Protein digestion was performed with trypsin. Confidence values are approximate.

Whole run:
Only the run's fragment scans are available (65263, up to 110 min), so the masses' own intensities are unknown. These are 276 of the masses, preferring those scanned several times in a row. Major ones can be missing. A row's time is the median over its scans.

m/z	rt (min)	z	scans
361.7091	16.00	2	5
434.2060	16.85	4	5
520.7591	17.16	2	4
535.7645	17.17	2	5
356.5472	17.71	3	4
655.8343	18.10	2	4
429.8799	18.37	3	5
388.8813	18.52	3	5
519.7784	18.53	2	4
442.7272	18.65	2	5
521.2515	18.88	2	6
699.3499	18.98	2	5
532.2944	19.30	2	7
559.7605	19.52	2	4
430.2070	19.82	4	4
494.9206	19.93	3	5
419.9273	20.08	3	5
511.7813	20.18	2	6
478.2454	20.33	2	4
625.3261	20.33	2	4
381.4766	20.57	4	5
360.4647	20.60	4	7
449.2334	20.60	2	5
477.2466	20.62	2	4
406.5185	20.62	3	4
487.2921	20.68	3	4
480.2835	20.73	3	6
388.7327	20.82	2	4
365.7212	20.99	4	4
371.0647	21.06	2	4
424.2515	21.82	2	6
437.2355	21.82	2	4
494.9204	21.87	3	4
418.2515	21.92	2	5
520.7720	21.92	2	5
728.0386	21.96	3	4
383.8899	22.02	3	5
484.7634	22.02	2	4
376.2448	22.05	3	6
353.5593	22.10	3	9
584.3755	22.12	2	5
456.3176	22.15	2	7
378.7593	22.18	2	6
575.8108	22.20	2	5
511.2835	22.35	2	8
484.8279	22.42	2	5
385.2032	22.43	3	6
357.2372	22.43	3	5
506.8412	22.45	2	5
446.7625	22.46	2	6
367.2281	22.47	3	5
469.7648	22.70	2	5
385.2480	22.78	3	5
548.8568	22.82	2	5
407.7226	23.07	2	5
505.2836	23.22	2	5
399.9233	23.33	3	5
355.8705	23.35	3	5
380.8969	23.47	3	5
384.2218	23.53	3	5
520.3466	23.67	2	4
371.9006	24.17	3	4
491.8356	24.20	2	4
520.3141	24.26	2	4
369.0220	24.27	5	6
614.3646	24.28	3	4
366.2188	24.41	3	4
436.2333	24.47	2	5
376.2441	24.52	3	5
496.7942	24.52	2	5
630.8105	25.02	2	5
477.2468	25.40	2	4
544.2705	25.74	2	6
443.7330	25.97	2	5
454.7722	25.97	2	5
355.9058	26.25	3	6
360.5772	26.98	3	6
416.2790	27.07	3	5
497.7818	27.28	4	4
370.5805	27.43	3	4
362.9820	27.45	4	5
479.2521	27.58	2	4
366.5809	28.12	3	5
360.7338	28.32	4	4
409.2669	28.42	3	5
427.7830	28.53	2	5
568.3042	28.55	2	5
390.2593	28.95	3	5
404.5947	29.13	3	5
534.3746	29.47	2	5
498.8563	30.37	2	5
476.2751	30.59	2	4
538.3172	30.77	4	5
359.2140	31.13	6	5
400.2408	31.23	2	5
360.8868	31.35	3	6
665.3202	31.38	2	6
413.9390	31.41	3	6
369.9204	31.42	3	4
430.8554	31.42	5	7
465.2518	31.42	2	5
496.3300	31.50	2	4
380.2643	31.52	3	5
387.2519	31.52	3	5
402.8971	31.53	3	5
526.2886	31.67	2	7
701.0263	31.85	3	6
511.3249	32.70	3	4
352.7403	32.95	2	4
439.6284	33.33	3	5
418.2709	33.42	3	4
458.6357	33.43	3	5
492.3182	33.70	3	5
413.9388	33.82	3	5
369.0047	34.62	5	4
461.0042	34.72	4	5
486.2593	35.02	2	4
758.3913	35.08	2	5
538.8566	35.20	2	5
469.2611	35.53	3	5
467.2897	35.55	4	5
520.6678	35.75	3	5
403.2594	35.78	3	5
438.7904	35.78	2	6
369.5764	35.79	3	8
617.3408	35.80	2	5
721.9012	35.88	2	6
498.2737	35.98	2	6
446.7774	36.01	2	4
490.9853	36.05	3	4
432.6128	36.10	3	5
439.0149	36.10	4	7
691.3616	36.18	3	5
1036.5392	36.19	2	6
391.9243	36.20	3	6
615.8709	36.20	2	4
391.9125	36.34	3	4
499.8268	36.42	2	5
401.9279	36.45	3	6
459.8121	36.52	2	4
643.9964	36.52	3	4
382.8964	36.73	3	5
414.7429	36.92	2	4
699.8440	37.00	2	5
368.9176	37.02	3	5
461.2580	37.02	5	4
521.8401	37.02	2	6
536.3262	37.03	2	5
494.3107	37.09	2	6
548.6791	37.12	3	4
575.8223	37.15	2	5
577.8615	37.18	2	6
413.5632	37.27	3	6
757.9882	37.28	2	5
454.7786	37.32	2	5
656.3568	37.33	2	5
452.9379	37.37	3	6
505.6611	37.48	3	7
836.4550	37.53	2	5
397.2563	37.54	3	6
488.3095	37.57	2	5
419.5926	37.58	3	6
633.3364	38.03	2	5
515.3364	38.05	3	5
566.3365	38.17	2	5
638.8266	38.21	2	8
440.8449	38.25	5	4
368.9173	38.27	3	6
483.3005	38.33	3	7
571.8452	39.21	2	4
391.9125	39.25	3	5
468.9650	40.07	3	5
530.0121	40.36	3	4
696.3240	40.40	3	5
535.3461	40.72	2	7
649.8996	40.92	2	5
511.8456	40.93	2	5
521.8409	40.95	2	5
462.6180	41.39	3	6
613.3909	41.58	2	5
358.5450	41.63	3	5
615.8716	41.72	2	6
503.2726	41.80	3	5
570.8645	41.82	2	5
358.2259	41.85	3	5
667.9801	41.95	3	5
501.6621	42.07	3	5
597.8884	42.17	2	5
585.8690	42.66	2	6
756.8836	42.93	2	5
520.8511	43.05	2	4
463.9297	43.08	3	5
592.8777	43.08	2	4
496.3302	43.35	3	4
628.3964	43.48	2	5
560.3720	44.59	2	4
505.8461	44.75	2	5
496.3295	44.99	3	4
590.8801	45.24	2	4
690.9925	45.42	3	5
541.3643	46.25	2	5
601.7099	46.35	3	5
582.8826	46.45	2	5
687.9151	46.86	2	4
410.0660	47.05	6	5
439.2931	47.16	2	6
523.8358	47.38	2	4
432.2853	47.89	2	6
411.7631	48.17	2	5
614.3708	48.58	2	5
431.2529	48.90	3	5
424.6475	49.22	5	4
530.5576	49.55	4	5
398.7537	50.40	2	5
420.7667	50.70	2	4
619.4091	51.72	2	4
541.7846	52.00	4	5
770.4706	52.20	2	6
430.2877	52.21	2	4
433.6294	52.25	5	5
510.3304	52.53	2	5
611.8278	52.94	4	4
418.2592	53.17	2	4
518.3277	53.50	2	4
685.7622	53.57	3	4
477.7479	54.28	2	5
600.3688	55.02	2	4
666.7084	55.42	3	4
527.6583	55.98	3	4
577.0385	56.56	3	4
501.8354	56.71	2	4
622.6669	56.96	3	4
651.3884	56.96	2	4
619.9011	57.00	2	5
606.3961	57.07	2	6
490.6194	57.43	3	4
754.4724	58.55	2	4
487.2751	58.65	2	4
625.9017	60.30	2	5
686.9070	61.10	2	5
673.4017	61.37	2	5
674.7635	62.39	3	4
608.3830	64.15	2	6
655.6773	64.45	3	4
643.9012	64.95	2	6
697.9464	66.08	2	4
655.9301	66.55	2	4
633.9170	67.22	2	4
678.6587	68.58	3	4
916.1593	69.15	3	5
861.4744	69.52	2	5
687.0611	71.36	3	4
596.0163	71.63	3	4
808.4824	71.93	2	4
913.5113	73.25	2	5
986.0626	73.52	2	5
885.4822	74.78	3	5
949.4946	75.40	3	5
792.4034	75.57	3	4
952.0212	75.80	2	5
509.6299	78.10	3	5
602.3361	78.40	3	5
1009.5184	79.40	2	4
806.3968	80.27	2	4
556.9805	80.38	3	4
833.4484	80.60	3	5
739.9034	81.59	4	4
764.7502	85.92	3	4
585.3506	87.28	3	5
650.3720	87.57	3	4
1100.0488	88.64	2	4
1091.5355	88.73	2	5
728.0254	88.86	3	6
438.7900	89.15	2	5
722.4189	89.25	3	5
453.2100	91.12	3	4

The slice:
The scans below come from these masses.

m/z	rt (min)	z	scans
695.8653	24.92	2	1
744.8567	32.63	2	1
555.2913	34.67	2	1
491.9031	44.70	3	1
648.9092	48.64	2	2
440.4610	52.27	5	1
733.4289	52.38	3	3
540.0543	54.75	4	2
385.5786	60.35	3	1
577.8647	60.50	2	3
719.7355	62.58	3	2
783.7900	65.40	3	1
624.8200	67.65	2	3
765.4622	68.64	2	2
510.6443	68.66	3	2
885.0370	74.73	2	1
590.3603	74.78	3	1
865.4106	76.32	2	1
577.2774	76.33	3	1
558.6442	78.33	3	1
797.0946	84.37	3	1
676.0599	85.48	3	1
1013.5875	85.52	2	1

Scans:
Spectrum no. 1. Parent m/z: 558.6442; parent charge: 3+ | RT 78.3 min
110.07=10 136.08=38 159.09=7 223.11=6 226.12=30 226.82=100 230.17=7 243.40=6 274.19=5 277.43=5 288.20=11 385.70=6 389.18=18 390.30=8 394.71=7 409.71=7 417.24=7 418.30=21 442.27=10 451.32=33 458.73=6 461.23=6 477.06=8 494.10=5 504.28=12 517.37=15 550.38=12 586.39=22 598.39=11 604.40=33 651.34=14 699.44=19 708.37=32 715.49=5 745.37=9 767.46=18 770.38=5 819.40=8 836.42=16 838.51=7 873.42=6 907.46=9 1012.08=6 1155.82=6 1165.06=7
Marked peaks: [(288.20, "y2"), (417.24, "y3"), (504.28, "y4"), (651.34, "y5"), (708.37, "y6"), (836.42, "y7"), (907.46, "y8"), (418.30, "b1"), (517.37, "b2"), (604.40, "b3"), (767.46, "b4"), (838.51, "b5"), (819.40, "y7-NH3"), (409.71, "y7-H2O 2+"), (586.39, "b3-H2O"), (390.30, "a1"), (136.08, "Y immonium")]
Top candidate: (+304.21)-IVSYAQGFSQ(+0.98)LR [very strong, 99%]

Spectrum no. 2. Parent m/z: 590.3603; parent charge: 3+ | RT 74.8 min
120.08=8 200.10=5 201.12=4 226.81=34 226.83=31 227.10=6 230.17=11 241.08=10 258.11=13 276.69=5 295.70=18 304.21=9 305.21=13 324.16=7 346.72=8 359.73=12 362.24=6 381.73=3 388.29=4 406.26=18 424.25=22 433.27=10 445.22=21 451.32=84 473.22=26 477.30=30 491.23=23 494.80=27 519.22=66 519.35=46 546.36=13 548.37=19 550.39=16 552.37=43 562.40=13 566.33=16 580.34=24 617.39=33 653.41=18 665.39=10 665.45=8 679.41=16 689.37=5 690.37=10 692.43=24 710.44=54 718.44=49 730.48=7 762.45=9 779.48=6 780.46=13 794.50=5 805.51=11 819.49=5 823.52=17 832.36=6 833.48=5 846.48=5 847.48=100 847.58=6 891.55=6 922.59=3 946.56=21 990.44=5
Marked peaks: [(451.32, "y1"), (552.37, "y2"), (276.69, "y2 2+"), (653.41, "y3"), (710.44, "y4"), (823.52, "y5"), (922.59, "y6"), (406.26, "b1"), (519.35, "b2"), (718.44, "b4"), (847.48, "b5"), (946.56, "b6"), (692.43, "y4-H2O"), (346.72, "y4-H2O 2+"), (805.51, "y5-H2O"), (819.49, "a5"), (200.10, "internal AQ"), (258.11, "internal QE"), (305.21, "tag ion")]
Top candidate: (+304.21)-TLAQEVLGTTK(+304.21) [very strong, 99%]
Another precursor seems to contribute: (+304.21)-GFAVTPPELTK(+304.21) (3+), giving b3 580.34, y3 665.45, b4 679.41, b5 780.46, y4 794.50

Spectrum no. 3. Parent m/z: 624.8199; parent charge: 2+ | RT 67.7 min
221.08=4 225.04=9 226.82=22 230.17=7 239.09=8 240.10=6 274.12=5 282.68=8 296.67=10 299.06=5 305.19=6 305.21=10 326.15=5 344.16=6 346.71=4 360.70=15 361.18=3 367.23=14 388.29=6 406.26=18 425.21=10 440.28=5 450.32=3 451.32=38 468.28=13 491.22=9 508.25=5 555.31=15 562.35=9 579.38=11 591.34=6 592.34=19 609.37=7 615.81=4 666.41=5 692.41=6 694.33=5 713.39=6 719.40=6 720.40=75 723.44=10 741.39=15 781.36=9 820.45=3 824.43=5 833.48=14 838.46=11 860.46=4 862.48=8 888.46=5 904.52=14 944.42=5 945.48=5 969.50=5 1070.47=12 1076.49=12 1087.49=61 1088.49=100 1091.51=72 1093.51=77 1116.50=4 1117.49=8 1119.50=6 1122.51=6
Marked peaks: [(361.18, "y3"), (508.25, "y4"), (694.33, "y5"), (781.36, "y6"), (468.28, "b1"), (555.31, "b2"), (741.39, "b3"), (888.46, "b4"), (945.48, "b5"), (344.16, "y3-NH3"), (491.22, "y4-NH3"), (440.28, "a1"), (713.39, "a3"), (860.46, "a4"), (615.81, "precursor-H2O 2+"), (305.21, "tag ion")]
Top candidate: (+304.21)-YSWFGER [strong, 90%]
Another precursor seems to contribute: (+304.21)-TWQIAMDGSQK(+304.21) (3+), giving y1 451.32, y2 579.38, b2 592.34, y3 666.41, b3 720.40, y4 723.44, b4 833.48, y5 838.46, b5 904.52, y6 969.50

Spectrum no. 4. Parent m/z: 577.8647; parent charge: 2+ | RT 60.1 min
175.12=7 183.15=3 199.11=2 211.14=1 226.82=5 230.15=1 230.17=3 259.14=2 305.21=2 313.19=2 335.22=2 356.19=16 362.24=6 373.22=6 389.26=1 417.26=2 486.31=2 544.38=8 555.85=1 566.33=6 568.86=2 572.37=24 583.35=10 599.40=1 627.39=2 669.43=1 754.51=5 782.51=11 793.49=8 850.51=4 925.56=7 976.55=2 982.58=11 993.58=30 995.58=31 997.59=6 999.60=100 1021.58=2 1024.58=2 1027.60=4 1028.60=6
Marked peaks: [(175.12, "y1"), (373.22, "y3"), (486.31, "y4"), (583.35, "y5"), (793.49, "y7"), (362.24, "b1"), (572.37, "b3"), (669.43, "b4"), (782.51, "b5"), (259.14, "y2-NH3"), (356.19, "y3-NH3"), (566.33, "y5-NH3"), (544.38, "a3"), (754.51, "a5"), (568.86, "precursor-H2O 2+"), (305.21, "tag ion")]
Top candidate: (+304.21)-GPIPLPTR [very strong, 99%]

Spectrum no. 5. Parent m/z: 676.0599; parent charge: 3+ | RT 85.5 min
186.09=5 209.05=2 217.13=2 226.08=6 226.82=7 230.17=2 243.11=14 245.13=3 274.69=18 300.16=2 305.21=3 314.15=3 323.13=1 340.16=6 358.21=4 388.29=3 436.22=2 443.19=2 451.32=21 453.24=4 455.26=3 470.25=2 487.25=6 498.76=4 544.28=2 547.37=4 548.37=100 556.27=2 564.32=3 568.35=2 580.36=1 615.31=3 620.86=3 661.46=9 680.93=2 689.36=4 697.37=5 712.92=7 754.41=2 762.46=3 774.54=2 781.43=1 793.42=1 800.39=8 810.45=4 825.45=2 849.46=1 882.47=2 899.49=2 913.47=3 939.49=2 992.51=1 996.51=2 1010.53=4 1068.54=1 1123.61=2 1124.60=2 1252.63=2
Marked peaks: [(451.32, "y1"), (548.37, "y2"), (274.69, "y2 2+"), (661.46, "y3"), (774.54, "y4"), (243.11, "b2"), (340.16, "b3"), (453.24, "b4"), (697.37, "b6"), (810.45, "b7"), (939.49, "b8"), (996.51, "b9"), (1252.63, "b12"), (226.08, "b2-NH3"), (323.13, "b3-NH3"), (436.22, "b4-NH3"), (793.42, "b7-NH3"), (186.09, "internal GQ"), (217.13, "internal PF-CO"), (245.13, "internal PF"), (300.16, "internal LEG"), (314.15, "internal GAGQ"), (358.21, "internal LPF"), (455.26, "internal PLPF"), (487.25, "internal PFLE"), (544.28, "internal PFLEG"), (568.35, "internal PLPFL"), (615.31, "internal PFLEGA"), (305.21, "tag ion")]
Top candidate: NQPLPFLEGAGQIIPK(+304.21) [very strong, 99%]

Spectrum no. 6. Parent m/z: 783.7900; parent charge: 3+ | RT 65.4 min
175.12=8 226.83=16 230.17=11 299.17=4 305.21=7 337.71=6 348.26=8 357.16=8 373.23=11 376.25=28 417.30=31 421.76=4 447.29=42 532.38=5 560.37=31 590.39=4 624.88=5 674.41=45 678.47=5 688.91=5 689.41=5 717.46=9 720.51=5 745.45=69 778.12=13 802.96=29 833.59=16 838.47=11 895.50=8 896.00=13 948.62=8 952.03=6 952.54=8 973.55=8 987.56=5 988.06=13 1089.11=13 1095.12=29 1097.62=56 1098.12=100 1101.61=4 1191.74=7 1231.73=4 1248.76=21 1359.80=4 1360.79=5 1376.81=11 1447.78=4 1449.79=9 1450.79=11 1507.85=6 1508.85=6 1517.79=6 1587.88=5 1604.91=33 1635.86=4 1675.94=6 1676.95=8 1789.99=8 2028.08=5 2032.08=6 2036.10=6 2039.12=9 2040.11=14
Marked peaks: [(175.12, "y1"), (720.51, "y3"), (833.59, "y4"), (417.30, "y4 2+"), (948.62, "y5"), (1191.74, "y8"), (1248.76, "y9"), (624.88, "y9 2+"), (1376.81, "y10"), (688.91, "y10 2+"), (1507.85, "y11"), (1604.91, "y12"), (802.96, "y12 2+"), (1675.94, "y13"), (838.47, "y13 2+"), (1789.99, "y14"), (895.50, "y14 2+"), (952.03, "y15 2+"), (987.56, "y16 2+"), (376.25, "b1"), (447.29, "b2"), (560.37, "b3"), (674.41, "b4"), (745.45, "b5"), (973.55, "b7"), (1101.61, "b8"), (590.39, "y2-NH3"), (1231.73, "y9-NH3"), (1359.80, "y10-NH3"), (1587.88, "y12-NH3"), (348.26, "a1"), (532.38, "a3"), (717.46, "a5"), (778.12, "precursor-NH3 3+"), (299.17, "internal AIN"), (357.16, "internal PMQ"), (305.21, "tag ion"), (689.41, "y10 2+ M+1"), (896.00, "y14 2+ M+1"), (952.54, "y15 2+ M+1"), (1360.79, "y10-NH3 M+1"), (1508.85, "y11 M+1"), (1676.95, "y13 M+1")]
Top candidate: (+304.21)-AAINAPMQGTAADIIK(+304.21)R [very strong, 99%]

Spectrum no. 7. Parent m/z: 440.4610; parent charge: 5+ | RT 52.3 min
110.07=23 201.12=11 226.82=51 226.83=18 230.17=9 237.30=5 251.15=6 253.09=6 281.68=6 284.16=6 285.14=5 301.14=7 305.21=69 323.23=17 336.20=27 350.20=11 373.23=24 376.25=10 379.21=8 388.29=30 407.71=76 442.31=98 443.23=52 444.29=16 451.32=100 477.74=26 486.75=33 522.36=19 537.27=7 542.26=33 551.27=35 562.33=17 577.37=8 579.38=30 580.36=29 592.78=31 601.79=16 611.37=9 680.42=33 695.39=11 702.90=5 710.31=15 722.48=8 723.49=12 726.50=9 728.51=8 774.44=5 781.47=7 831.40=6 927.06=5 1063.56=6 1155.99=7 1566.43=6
Marked peaks: [(451.32, "y1"), (442.31, "y2 2+"), (376.25, "b1"), (562.33, "b2"), (350.20, "b3 2+"), (407.71, "b4 2+"), (443.23, "b5 2+"), (486.75, "b6 2+"), (551.27, "b7 2+"), (601.79, "b8 2+"), (477.74, "b6-H2O 2+"), (542.26, "b7-H2O 2+"), (592.78, "b8-H2O 2+"), (253.09, "internal HD"), (110.07, "H immonium"), (305.21, "tag ion")]
Top candidate: (+304.21)-AWHDASETIK(+304.21)K(+304.21) [very strong, 99%]

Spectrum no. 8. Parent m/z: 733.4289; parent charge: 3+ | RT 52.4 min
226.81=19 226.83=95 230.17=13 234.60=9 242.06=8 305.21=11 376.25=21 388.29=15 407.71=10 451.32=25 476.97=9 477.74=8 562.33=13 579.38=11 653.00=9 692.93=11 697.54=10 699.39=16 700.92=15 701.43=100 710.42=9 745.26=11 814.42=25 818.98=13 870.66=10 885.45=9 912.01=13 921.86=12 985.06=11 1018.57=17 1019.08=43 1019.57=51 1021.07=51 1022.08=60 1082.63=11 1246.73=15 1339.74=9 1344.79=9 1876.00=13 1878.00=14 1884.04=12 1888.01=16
Same neutral mass as scan 7, in a different charge state and at about the same time. The peaks in common include scan 7's b1, b2, b4 2+ and y1.
Marked peaks: [(451.32, "y1"), (692.93, "y7 2+"), (818.98, "y9 2+"), (912.01, "y10 2+"), (376.25, "b1"), (562.33, "b2"), (699.39, "b3"), (814.42, "b4"), (407.71, "b4 2+"), (885.45, "b5"), (477.74, "b6-H2O 2+"), (305.21, "tag ion")]
Top candidate: (+304.21)-AWHDASETIK(+304.21)K(+304.21) [very strong, 99%]

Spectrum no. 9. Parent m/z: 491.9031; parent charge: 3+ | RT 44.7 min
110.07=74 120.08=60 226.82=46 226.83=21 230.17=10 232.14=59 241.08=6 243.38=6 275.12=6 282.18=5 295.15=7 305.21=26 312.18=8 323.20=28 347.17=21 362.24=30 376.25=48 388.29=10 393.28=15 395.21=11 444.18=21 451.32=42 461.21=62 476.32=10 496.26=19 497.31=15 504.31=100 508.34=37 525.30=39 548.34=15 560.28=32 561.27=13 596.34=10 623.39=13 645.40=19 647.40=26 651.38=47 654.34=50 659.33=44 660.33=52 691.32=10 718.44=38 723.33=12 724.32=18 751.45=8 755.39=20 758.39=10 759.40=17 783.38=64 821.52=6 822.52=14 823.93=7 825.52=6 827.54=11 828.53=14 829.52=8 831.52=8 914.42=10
Marked peaks: [(232.14, "y2"), (347.17, "y3"), (461.21, "y4"), (560.28, "y5"), (691.32, "y6"), (362.24, "b1"), (525.30, "b2"), (654.34, "b3"), (783.38, "b4"), (914.42, "b5"), (444.18, "y4-NH3"), (497.31, "a2"), (755.39, "a4"), (305.21, "tag ion")]
Top candidate: (+304.21)-GYEEMVNN(+0.98)GR [very strong, 99%]

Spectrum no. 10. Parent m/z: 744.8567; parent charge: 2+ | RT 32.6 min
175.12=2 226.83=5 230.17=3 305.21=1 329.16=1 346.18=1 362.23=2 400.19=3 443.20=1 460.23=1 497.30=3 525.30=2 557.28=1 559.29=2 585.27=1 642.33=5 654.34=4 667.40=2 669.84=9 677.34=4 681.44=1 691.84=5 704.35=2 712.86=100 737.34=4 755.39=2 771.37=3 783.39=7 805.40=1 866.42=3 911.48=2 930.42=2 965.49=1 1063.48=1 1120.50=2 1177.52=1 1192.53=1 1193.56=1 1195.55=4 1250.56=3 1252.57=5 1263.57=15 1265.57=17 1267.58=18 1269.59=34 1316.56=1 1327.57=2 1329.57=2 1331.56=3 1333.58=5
Against scan 9, the neutral mass is about 15.01 Da heavier. Recurring here: scan 9's b1, b2, b3 and b4.
Marked peaks: [(175.12, "y1"), (346.18, "y3"), (460.23, "y4"), (559.29, "y5"), (362.23, "b1"), (525.30, "b2"), (654.34, "b3"), (783.39, "b4"), (930.42, "b5"), (329.16, "y3-NH3"), (443.20, "y4-NH3"), (642.33, "y6-CH4SO"), (771.37, "y7-CH4SO"), (1063.48, "y9-CH4SO"), (866.42, "b5-CH4SO"), (965.49, "b6-CH4SO"), (497.30, "a2"), (755.39, "a4"), (712.86, "precursor-CH4SO 2+"), (305.21, "tag ion")]
Top candidate: (+304.21)-GYEEM(+15.99)VNNGR [strong, 90%]

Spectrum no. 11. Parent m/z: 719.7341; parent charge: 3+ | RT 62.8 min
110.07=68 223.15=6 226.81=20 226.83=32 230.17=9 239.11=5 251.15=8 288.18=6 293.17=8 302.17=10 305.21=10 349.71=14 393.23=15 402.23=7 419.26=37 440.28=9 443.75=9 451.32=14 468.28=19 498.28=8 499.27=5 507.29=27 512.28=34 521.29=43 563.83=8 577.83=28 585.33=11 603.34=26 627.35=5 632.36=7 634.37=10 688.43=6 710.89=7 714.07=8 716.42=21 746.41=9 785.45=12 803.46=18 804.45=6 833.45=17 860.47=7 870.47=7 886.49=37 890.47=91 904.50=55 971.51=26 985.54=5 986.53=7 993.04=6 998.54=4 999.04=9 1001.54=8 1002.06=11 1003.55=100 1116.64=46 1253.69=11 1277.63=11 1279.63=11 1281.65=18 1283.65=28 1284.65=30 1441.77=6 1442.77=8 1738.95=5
Marked peaks: [(632.36, "y6"), (746.41, "y7"), (833.45, "y8"), (890.47, "y9"), (1003.55, "y10"), (1116.64, "y11"), (1253.69, "y12"), (627.35, "y12 2+"), (1441.77, "y14"), (1738.95, "y17"), (419.26, "b1"), (603.34, "b3"), (716.42, "b4"), (803.46, "b5"), (904.50, "b6"), (521.29, "b7 2+"), (577.83, "b8 2+"), (634.37, "b9 2+"), (985.54, "y10-H2O"), (986.53, "y10-NH3"), (585.33, "b3-H2O"), (785.45, "b5-H2O"), (886.49, "b6-H2O"), (512.28, "b7-H2O 2+"), (688.43, "a4"), (223.15, "internal HL-CO"), (239.11, "internal TH"), (251.15, "internal HL"), (110.07, "H immonium"), (305.21, "tag ion"), (1442.77, "y14 M+1")]
Top candidate: (+304.21)-NPSISTHLLGSNASSVIR [very strong, 99%]

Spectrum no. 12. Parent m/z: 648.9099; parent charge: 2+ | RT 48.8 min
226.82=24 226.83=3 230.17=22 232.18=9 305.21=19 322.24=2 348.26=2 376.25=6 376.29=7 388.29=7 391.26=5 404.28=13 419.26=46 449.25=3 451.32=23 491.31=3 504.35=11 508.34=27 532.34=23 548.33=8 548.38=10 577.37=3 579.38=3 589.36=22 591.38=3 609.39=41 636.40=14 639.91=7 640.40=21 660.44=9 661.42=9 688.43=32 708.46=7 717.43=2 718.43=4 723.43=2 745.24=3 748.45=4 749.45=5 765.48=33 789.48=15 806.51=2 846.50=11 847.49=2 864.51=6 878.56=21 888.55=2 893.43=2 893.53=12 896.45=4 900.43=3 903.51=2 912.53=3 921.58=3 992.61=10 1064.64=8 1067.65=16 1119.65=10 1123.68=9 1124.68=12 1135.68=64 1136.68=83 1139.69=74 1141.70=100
Marked peaks: [(451.32, "y1"), (508.34, "y2"), (609.39, "y3"), (708.46, "y4"), (765.48, "y5"), (878.56, "y6"), (419.26, "b1"), (532.34, "b2"), (589.36, "b3"), (688.43, "b4"), (789.48, "b5"), (846.50, "b6"), (491.31, "y2-NH3"), (591.38, "y3-H2O"), (748.45, "y5-NH3"), (391.26, "a1"), (504.35, "a2"), (660.44, "a4"), (639.91, "precursor-H2O 2+"), (640.40, "precursor-NH3 2+"), (305.21, "tag ion")]
Top candidate: (+304.21)-NIGVTGK(+304.21) [very strong, 99%]

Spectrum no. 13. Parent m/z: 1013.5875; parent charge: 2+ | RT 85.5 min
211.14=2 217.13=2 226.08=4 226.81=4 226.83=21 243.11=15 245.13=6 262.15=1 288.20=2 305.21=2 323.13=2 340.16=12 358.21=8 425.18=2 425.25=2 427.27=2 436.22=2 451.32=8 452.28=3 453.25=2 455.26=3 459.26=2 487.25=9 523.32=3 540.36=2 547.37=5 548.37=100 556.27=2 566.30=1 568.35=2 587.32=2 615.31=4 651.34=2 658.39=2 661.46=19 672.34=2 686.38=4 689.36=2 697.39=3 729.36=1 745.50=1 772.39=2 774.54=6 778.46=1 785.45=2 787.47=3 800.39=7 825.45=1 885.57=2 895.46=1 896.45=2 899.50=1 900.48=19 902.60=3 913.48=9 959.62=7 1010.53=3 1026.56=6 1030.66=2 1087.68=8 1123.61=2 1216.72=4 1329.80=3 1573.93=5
Same neutral mass as scan 5, at another charge and at about the same time. Recurring here: that scan's b2, b3, b4, y1, y2, y3 and y4.
Marked peaks: [(451.32, "y1"), (548.37, "y2"), (661.46, "y3"), (774.54, "y4"), (902.60, "y5"), (959.62, "y6"), (1030.66, "y7"), (1087.68, "y8"), (1216.72, "y9"), (1329.80, "y10"), (1573.93, "y12"), (787.47, "y12 2+"), (243.11, "b2"), (340.16, "b3"), (453.25, "b4"), (885.57, "y5-NH3"), (778.46, "y12-H2O 2+"), (226.08, "b2-NH3"), (323.13, "b3-NH3"), (436.22, "b4-NH3"), (425.25, "a4"), (211.14, "internal PL"), (217.13, "internal PF-CO"), (245.13, "internal PF"), (358.21, "internal LPF"), (455.26, "internal PLPF"), (487.25, "internal PFLE"), (568.35, "internal PLPFL"), (615.31, "internal PFLEGA"), (697.39, "internal PLPFLE"), (305.21, "tag ion")]
Top candidate: NQPLPFLEGAGQIIPK(+304.21) [very strong, 99%]

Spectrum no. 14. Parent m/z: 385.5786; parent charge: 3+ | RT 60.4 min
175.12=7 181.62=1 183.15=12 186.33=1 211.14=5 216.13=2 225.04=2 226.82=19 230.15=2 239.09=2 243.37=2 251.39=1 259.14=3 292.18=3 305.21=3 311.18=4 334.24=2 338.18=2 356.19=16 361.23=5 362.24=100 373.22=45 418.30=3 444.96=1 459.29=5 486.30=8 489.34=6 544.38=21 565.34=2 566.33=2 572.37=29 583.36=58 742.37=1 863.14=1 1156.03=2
Same neutral mass as scan 4, in a different charge state and at about the same time. Recurring here: scan 4's b1, b3, y1, y3, y4 and y5.
Marked peaks: [(175.12, "y1"), (373.22, "y3"), (486.30, "y4"), (583.36, "y5"), (292.18, "y5 2+"), (362.24, "b1"), (459.29, "b2"), (572.37, "b3"), (259.14, "y2-NH3"), (356.19, "y3-NH3"), (565.34, "y5-H2O"), (566.33, "y5-NH3"), (334.24, "a1"), (544.38, "a3"), (183.15, "internal PI-CO"), (211.14, "internal PI"), (305.21, "tag ion")]
Top candidate: (+304.21)-GPIPLPTR [very strong, 99%]

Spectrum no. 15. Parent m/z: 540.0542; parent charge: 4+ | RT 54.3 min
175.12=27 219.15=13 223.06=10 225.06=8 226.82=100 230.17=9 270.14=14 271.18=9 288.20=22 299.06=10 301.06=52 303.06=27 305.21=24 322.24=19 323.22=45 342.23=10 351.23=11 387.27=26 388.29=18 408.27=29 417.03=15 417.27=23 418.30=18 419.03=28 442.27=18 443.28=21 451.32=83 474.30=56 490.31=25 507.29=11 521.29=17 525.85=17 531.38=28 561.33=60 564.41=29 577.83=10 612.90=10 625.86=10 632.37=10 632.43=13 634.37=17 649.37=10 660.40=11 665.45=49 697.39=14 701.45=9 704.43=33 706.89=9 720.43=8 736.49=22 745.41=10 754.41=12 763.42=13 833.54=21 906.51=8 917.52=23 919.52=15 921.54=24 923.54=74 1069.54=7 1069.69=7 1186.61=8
Same neutral mass as scan 11, at another charge, but 8 min earlier. The peaks in common include scan 11's b7 2+, b8 2+, b9 2+ and y6.
Marked peaks: [(175.12, "y1"), (288.20, "y2"), (387.27, "y3"), (474.30, "y4"), (561.33, "y5"), (632.37, "y6"), (521.29, "b7 2+"), (577.83, "b8 2+"), (634.37, "b9 2+"), (763.42, "b12 2+"), (271.18, "y2-NH3"), (625.86, "b9-NH3 2+"), (697.39, "b11-H2O 2+"), (754.41, "b12-H2O 2+"), (305.21, "tag ion")]
Top candidate: (+304.21)-NPSISTHLLGSNASSVIR [very strong, 99%]

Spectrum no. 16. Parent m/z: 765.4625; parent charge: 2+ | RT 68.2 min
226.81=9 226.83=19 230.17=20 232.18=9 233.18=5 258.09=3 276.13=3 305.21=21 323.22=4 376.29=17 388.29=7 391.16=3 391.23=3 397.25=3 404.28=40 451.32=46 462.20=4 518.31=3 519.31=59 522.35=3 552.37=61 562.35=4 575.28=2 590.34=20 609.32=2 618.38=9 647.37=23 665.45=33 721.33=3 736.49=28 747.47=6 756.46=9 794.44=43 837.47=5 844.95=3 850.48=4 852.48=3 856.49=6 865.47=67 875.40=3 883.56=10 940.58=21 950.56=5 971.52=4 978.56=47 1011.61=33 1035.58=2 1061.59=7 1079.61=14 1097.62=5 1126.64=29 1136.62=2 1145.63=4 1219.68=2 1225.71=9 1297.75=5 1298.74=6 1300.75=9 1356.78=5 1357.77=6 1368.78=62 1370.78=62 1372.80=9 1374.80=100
Marked peaks: [(451.32, "y1"), (552.37, "y2"), (665.45, "y3"), (736.49, "y4"), (883.56, "y5"), (940.58, "y6"), (1011.61, "y7"), (1126.64, "y8"), (404.28, "b1"), (519.31, "b2"), (590.34, "b3"), (647.37, "b4"), (794.44, "b5"), (865.47, "b6"), (978.56, "b7"), (1079.61, "b8"), (1061.59, "b8-H2O"), (376.29, "a1"), (562.35, "a3"), (837.47, "a6"), (950.56, "a7"), (756.46, "precursor-H2O 2+"), (276.13, "internal AGF"), (391.16, "internal DAGF"), (305.21, "tag ion")]
Top candidate: (+304.21)-VDAGFAITK(+304.21) [very strong, 99%]

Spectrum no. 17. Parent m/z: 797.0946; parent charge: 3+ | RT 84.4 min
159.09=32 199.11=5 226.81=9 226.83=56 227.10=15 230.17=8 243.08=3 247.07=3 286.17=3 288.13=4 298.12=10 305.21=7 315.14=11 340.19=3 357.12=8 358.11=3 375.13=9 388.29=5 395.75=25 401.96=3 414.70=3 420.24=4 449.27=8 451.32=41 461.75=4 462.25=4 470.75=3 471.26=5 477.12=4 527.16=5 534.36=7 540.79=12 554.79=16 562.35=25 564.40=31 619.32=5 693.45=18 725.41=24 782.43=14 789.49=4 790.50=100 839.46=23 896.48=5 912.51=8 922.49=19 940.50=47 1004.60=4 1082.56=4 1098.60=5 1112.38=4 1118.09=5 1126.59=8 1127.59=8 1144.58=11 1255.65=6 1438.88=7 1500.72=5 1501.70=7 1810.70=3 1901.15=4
Marked peaks: [(451.32, "y1"), (564.40, "y2"), (693.45, "y3"), (790.50, "y4"), (395.75, "y4 2+"), (1004.60, "y6"), (449.27, "b2"), (562.35, "b3"), (725.41, "b4"), (782.43, "b5"), (839.46, "b6"), (940.50, "b7"), (1126.59, "b8"), (922.49, "b7-H2O"), (534.36, "a3"), (912.51, "a7"), (199.11, "internal PE-CO"), (227.10, "internal PE"), (247.07, "internal MD"), (288.13, "internal TW"), (315.14, "internal WQ"), (340.19, "internal PEL"), (375.13, "internal QMD"), (159.09, "W immonium"), (305.21, "tag ion"), (1127.59, "b8 M+1")]
Top candidate: (+304.21)-GSLYGGTWQMDVPELK(+304.21) [very strong, 99%]

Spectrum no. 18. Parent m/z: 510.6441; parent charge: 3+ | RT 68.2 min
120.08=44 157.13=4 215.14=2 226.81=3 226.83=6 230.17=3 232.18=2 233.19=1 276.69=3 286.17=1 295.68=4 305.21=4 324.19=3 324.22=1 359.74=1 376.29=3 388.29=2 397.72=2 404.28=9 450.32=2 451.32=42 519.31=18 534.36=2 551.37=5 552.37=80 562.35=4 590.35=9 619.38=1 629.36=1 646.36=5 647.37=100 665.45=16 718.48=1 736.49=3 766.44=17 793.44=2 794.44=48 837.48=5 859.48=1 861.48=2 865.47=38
Same neutral mass as scan 16, at another charge and at about the same time. Shared peaks include that scan's b3, b4, b5, b6, y1, y2, y3 and y4.
Marked peaks: [(451.32, "y1"), (552.37, "y2"), (276.69, "y2 2+"), (665.45, "y3"), (736.49, "y4"), (404.28, "b1"), (519.31, "b2"), (590.35, "b3"), (647.37, "b4"), (794.44, "b5"), (865.47, "b6"), (534.36, "y2-H2O"), (324.22, "y3-H2O 2+"), (718.48, "y4-H2O"), (359.74, "y4-H2O 2+"), (629.36, "b4-H2O"), (376.29, "a1"), (562.35, "a3"), (619.38, "a4"), (766.44, "a5"), (837.48, "a6"), (215.14, "internal IT"), (286.17, "internal AIT"), (120.08, "F immonium"), (305.21, "tag ion")]
Top candidate: (+304.21)-VDAGFAITK(+304.21) [very strong, 99%]

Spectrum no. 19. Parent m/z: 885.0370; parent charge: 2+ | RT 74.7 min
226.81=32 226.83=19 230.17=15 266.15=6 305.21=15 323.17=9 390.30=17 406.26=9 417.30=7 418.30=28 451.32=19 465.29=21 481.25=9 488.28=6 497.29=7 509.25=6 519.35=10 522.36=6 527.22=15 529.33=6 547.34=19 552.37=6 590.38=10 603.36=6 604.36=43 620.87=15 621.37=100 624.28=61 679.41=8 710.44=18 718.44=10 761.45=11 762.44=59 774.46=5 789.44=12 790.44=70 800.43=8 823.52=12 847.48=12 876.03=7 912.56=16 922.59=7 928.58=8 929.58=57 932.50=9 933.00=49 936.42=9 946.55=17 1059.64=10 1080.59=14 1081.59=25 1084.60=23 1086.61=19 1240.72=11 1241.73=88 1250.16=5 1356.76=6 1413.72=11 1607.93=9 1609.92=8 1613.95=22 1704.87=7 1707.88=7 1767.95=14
The same neutral mass as scan 2, in a different charge state and at about the same time. The peaks in common include scan 2's b4, b5, b6, y1, y2, y4, y5 and y6.
Marked peaks: [(451.32, "y1"), (552.37, "y2"), (710.44, "y4"), (823.52, "y5"), (922.59, "y6"), (406.26, "b1"), (519.35, "b2"), (590.38, "b3"), (718.44, "b4"), (847.48, "b5"), (946.55, "b6"), (1059.64, "b7"), (876.03, "precursor-H2O 2+"), (305.21, "tag ion")]
Top candidate: (+304.21)-TLAQEVLGTTK(+304.21) [strong, 90%]
Another precursor seems to contribute: (+304.21)-IEGWPPAGWDPSQPPQK(+304.21)R (3+), giving b2 547.34, b3 604.36, b4 790.44, y5 929.58, y8 1241.73, y9 1356.76, y13 1767.95

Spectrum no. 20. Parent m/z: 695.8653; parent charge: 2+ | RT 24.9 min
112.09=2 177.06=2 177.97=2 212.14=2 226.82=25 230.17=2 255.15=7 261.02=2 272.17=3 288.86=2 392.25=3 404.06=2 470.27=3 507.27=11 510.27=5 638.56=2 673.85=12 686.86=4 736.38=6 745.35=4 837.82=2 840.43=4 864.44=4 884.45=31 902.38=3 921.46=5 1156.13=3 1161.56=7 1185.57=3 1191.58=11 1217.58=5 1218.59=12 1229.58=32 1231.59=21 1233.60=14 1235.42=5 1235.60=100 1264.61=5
Marked peaks: [(272.17, "y2"), (470.27, "y4"), (884.45, "y8"), (392.25, "b1"), (507.27, "b2"), (736.38, "b4"), (864.44, "b5"), (921.46, "b6"), (255.15, "y2-NH3"), (510.27, "y5-NH3"), (686.86, "precursor-H2O 2+"), (112.09, "R-NH3 immonium")]
Top candidate: (+304.21)-SDTQQGPTPR [very strong, 99%]

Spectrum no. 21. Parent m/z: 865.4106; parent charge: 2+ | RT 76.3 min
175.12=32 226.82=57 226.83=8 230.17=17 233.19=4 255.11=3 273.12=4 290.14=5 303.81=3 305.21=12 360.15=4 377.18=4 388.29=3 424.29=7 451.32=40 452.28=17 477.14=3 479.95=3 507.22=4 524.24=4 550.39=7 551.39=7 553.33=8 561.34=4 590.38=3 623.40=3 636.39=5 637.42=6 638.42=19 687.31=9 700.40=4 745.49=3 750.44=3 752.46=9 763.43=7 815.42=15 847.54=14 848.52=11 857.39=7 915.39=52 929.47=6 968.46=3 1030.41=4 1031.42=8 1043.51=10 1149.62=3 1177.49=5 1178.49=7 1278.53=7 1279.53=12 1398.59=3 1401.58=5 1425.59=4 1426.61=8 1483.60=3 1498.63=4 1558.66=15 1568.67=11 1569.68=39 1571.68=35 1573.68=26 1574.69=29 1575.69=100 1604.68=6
Marked peaks: [(175.12, "y1"), (290.14, "y2"), (377.18, "y3"), (524.24, "y4"), (687.31, "y5"), (915.39, "y7"), (1030.41, "y8"), (1177.49, "y9"), (1278.53, "y10"), (452.28, "b1"), (553.33, "b2"), (700.40, "b3"), (815.42, "b4"), (929.47, "b5"), (1043.51, "b6"), (273.12, "y2-NH3"), (360.15, "y3-NH3"), (507.22, "y4-NH3"), (424.29, "a1"), (305.21, "tag ion"), (1178.49, "y9 M+1")]
Top candidate: (+304.21)-FTFDNNYFSDR [very strong, 99%]

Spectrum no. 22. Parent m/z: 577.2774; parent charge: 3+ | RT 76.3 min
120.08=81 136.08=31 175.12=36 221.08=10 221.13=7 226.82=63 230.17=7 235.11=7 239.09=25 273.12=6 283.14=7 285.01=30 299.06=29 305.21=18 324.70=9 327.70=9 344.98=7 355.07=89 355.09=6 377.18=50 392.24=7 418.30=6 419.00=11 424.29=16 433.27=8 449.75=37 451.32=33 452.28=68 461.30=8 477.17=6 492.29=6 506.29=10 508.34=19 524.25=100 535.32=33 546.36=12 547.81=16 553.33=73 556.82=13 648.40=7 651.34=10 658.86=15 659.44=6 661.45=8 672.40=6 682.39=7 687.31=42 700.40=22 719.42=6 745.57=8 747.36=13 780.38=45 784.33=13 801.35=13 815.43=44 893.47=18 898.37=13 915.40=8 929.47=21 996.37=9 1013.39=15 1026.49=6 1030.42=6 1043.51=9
The same neutral mass as scan 21, in a different charge state and at about the same time. Recurring here: that scan's b5, b6, y1, y3, y4, y5, y7 and y8.
Marked peaks: [(175.12, "y1"), (377.18, "y3"), (524.25, "y4"), (687.31, "y5"), (801.35, "y6"), (915.40, "y7"), (1030.42, "y8"), (452.28, "b1"), (553.33, "b2"), (700.40, "b3"), (815.43, "b4"), (929.47, "b5"), (1043.51, "b6"), (273.12, "y2-NH3"), (784.33, "y6-NH3"), (898.37, "y7-NH3"), (1013.39, "y8-NH3"), (535.32, "b2-H2O"), (682.39, "b3-H2O"), (1026.49, "b6-NH3"), (424.29, "a1"), (672.40, "a3"), (235.11, "internal FS"), (120.08, "F immonium"), (136.08, "Y immonium"), (305.21, "tag ion")]
Top candidate: (+304.21)-FTFDNNYFSDR [very strong, 99%]

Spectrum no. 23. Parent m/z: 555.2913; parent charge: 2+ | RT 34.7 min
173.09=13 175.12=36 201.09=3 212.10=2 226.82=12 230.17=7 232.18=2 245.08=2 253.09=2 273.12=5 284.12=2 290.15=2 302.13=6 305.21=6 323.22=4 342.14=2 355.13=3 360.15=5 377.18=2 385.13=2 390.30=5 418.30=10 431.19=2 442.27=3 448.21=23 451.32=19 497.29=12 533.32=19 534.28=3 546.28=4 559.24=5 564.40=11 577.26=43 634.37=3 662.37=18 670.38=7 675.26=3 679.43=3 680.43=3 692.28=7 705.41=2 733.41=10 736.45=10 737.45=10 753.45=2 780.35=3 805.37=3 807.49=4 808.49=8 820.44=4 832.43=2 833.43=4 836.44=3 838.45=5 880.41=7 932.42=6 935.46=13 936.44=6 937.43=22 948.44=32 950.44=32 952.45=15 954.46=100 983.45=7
Marked peaks: [(175.12, "y1"), (290.15, "y2"), (377.18, "y3"), (448.21, "y4"), (577.26, "y5"), (692.28, "y6"), (418.30, "b1"), (533.32, "b2"), (662.37, "b3"), (733.41, "b4"), (820.44, "b5"), (935.46, "b6"), (273.12, "y2-NH3"), (360.15, "y3-NH3"), (431.19, "y4-NH3"), (559.24, "y5-H2O"), (675.26, "y6-NH3"), (390.30, "a1"), (634.37, "a3"), (705.41, "a4"), (546.28, "precursor-H2O 2+"), (305.21, "tag ion")]
Top candidate: (+304.21)-LDEASDR [very strong, 99%]

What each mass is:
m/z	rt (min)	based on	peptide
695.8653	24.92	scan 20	(+304.21)-SDTQQGPTPR
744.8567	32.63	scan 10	(+304.21)-GYEEM(+15.99)VNNGR
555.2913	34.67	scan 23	(+304.21)-LDEASDR
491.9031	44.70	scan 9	(+304.21)-GYEEMVNN(+0.98)GR
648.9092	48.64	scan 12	(+304.21)-NIGVTGK(+304.21)
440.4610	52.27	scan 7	(+304.21)-AWHDASETIK(+304.21)K(+304.21)
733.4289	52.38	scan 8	(+304.21)-AWHDASETIK(+304.21)K(+304.21)
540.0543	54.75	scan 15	(+304.21)-NPSISTHLLGSNASSVIR
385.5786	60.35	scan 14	(+304.21)-GPIPLPTR
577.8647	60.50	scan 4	(+304.21)-GPIPLPTR
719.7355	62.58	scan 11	(+304.21)-NPSISTHLLGSNASSVIR
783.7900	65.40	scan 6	(+304.21)-AAINAPMQGTAADIIK(+304.21)R
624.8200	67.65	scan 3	(+304.21)-YSWFGER
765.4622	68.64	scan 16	(+304.21)-VDAGFAITK(+304.21)
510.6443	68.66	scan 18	(+304.21)-VDAGFAITK(+304.21)
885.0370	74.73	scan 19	(+304.21)-TLAQEVLGTTK(+304.21)
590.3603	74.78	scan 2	(+304.21)-TLAQEVLGTTK(+304.21)
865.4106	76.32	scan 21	(+304.21)-FTFDNNYFSDR
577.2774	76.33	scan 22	(+304.21)-FTFDNNYFSDR
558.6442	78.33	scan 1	(+304.21)-IVSYAQGFSQ(+0.98)LR
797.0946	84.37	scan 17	(+304.21)-GSLYGGTWQMDVPELK(+304.21)
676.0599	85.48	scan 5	NQPLPFLEGAGQIIPK(+304.21)
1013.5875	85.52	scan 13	NQPLPFLEGAGQIIPK(+304.21)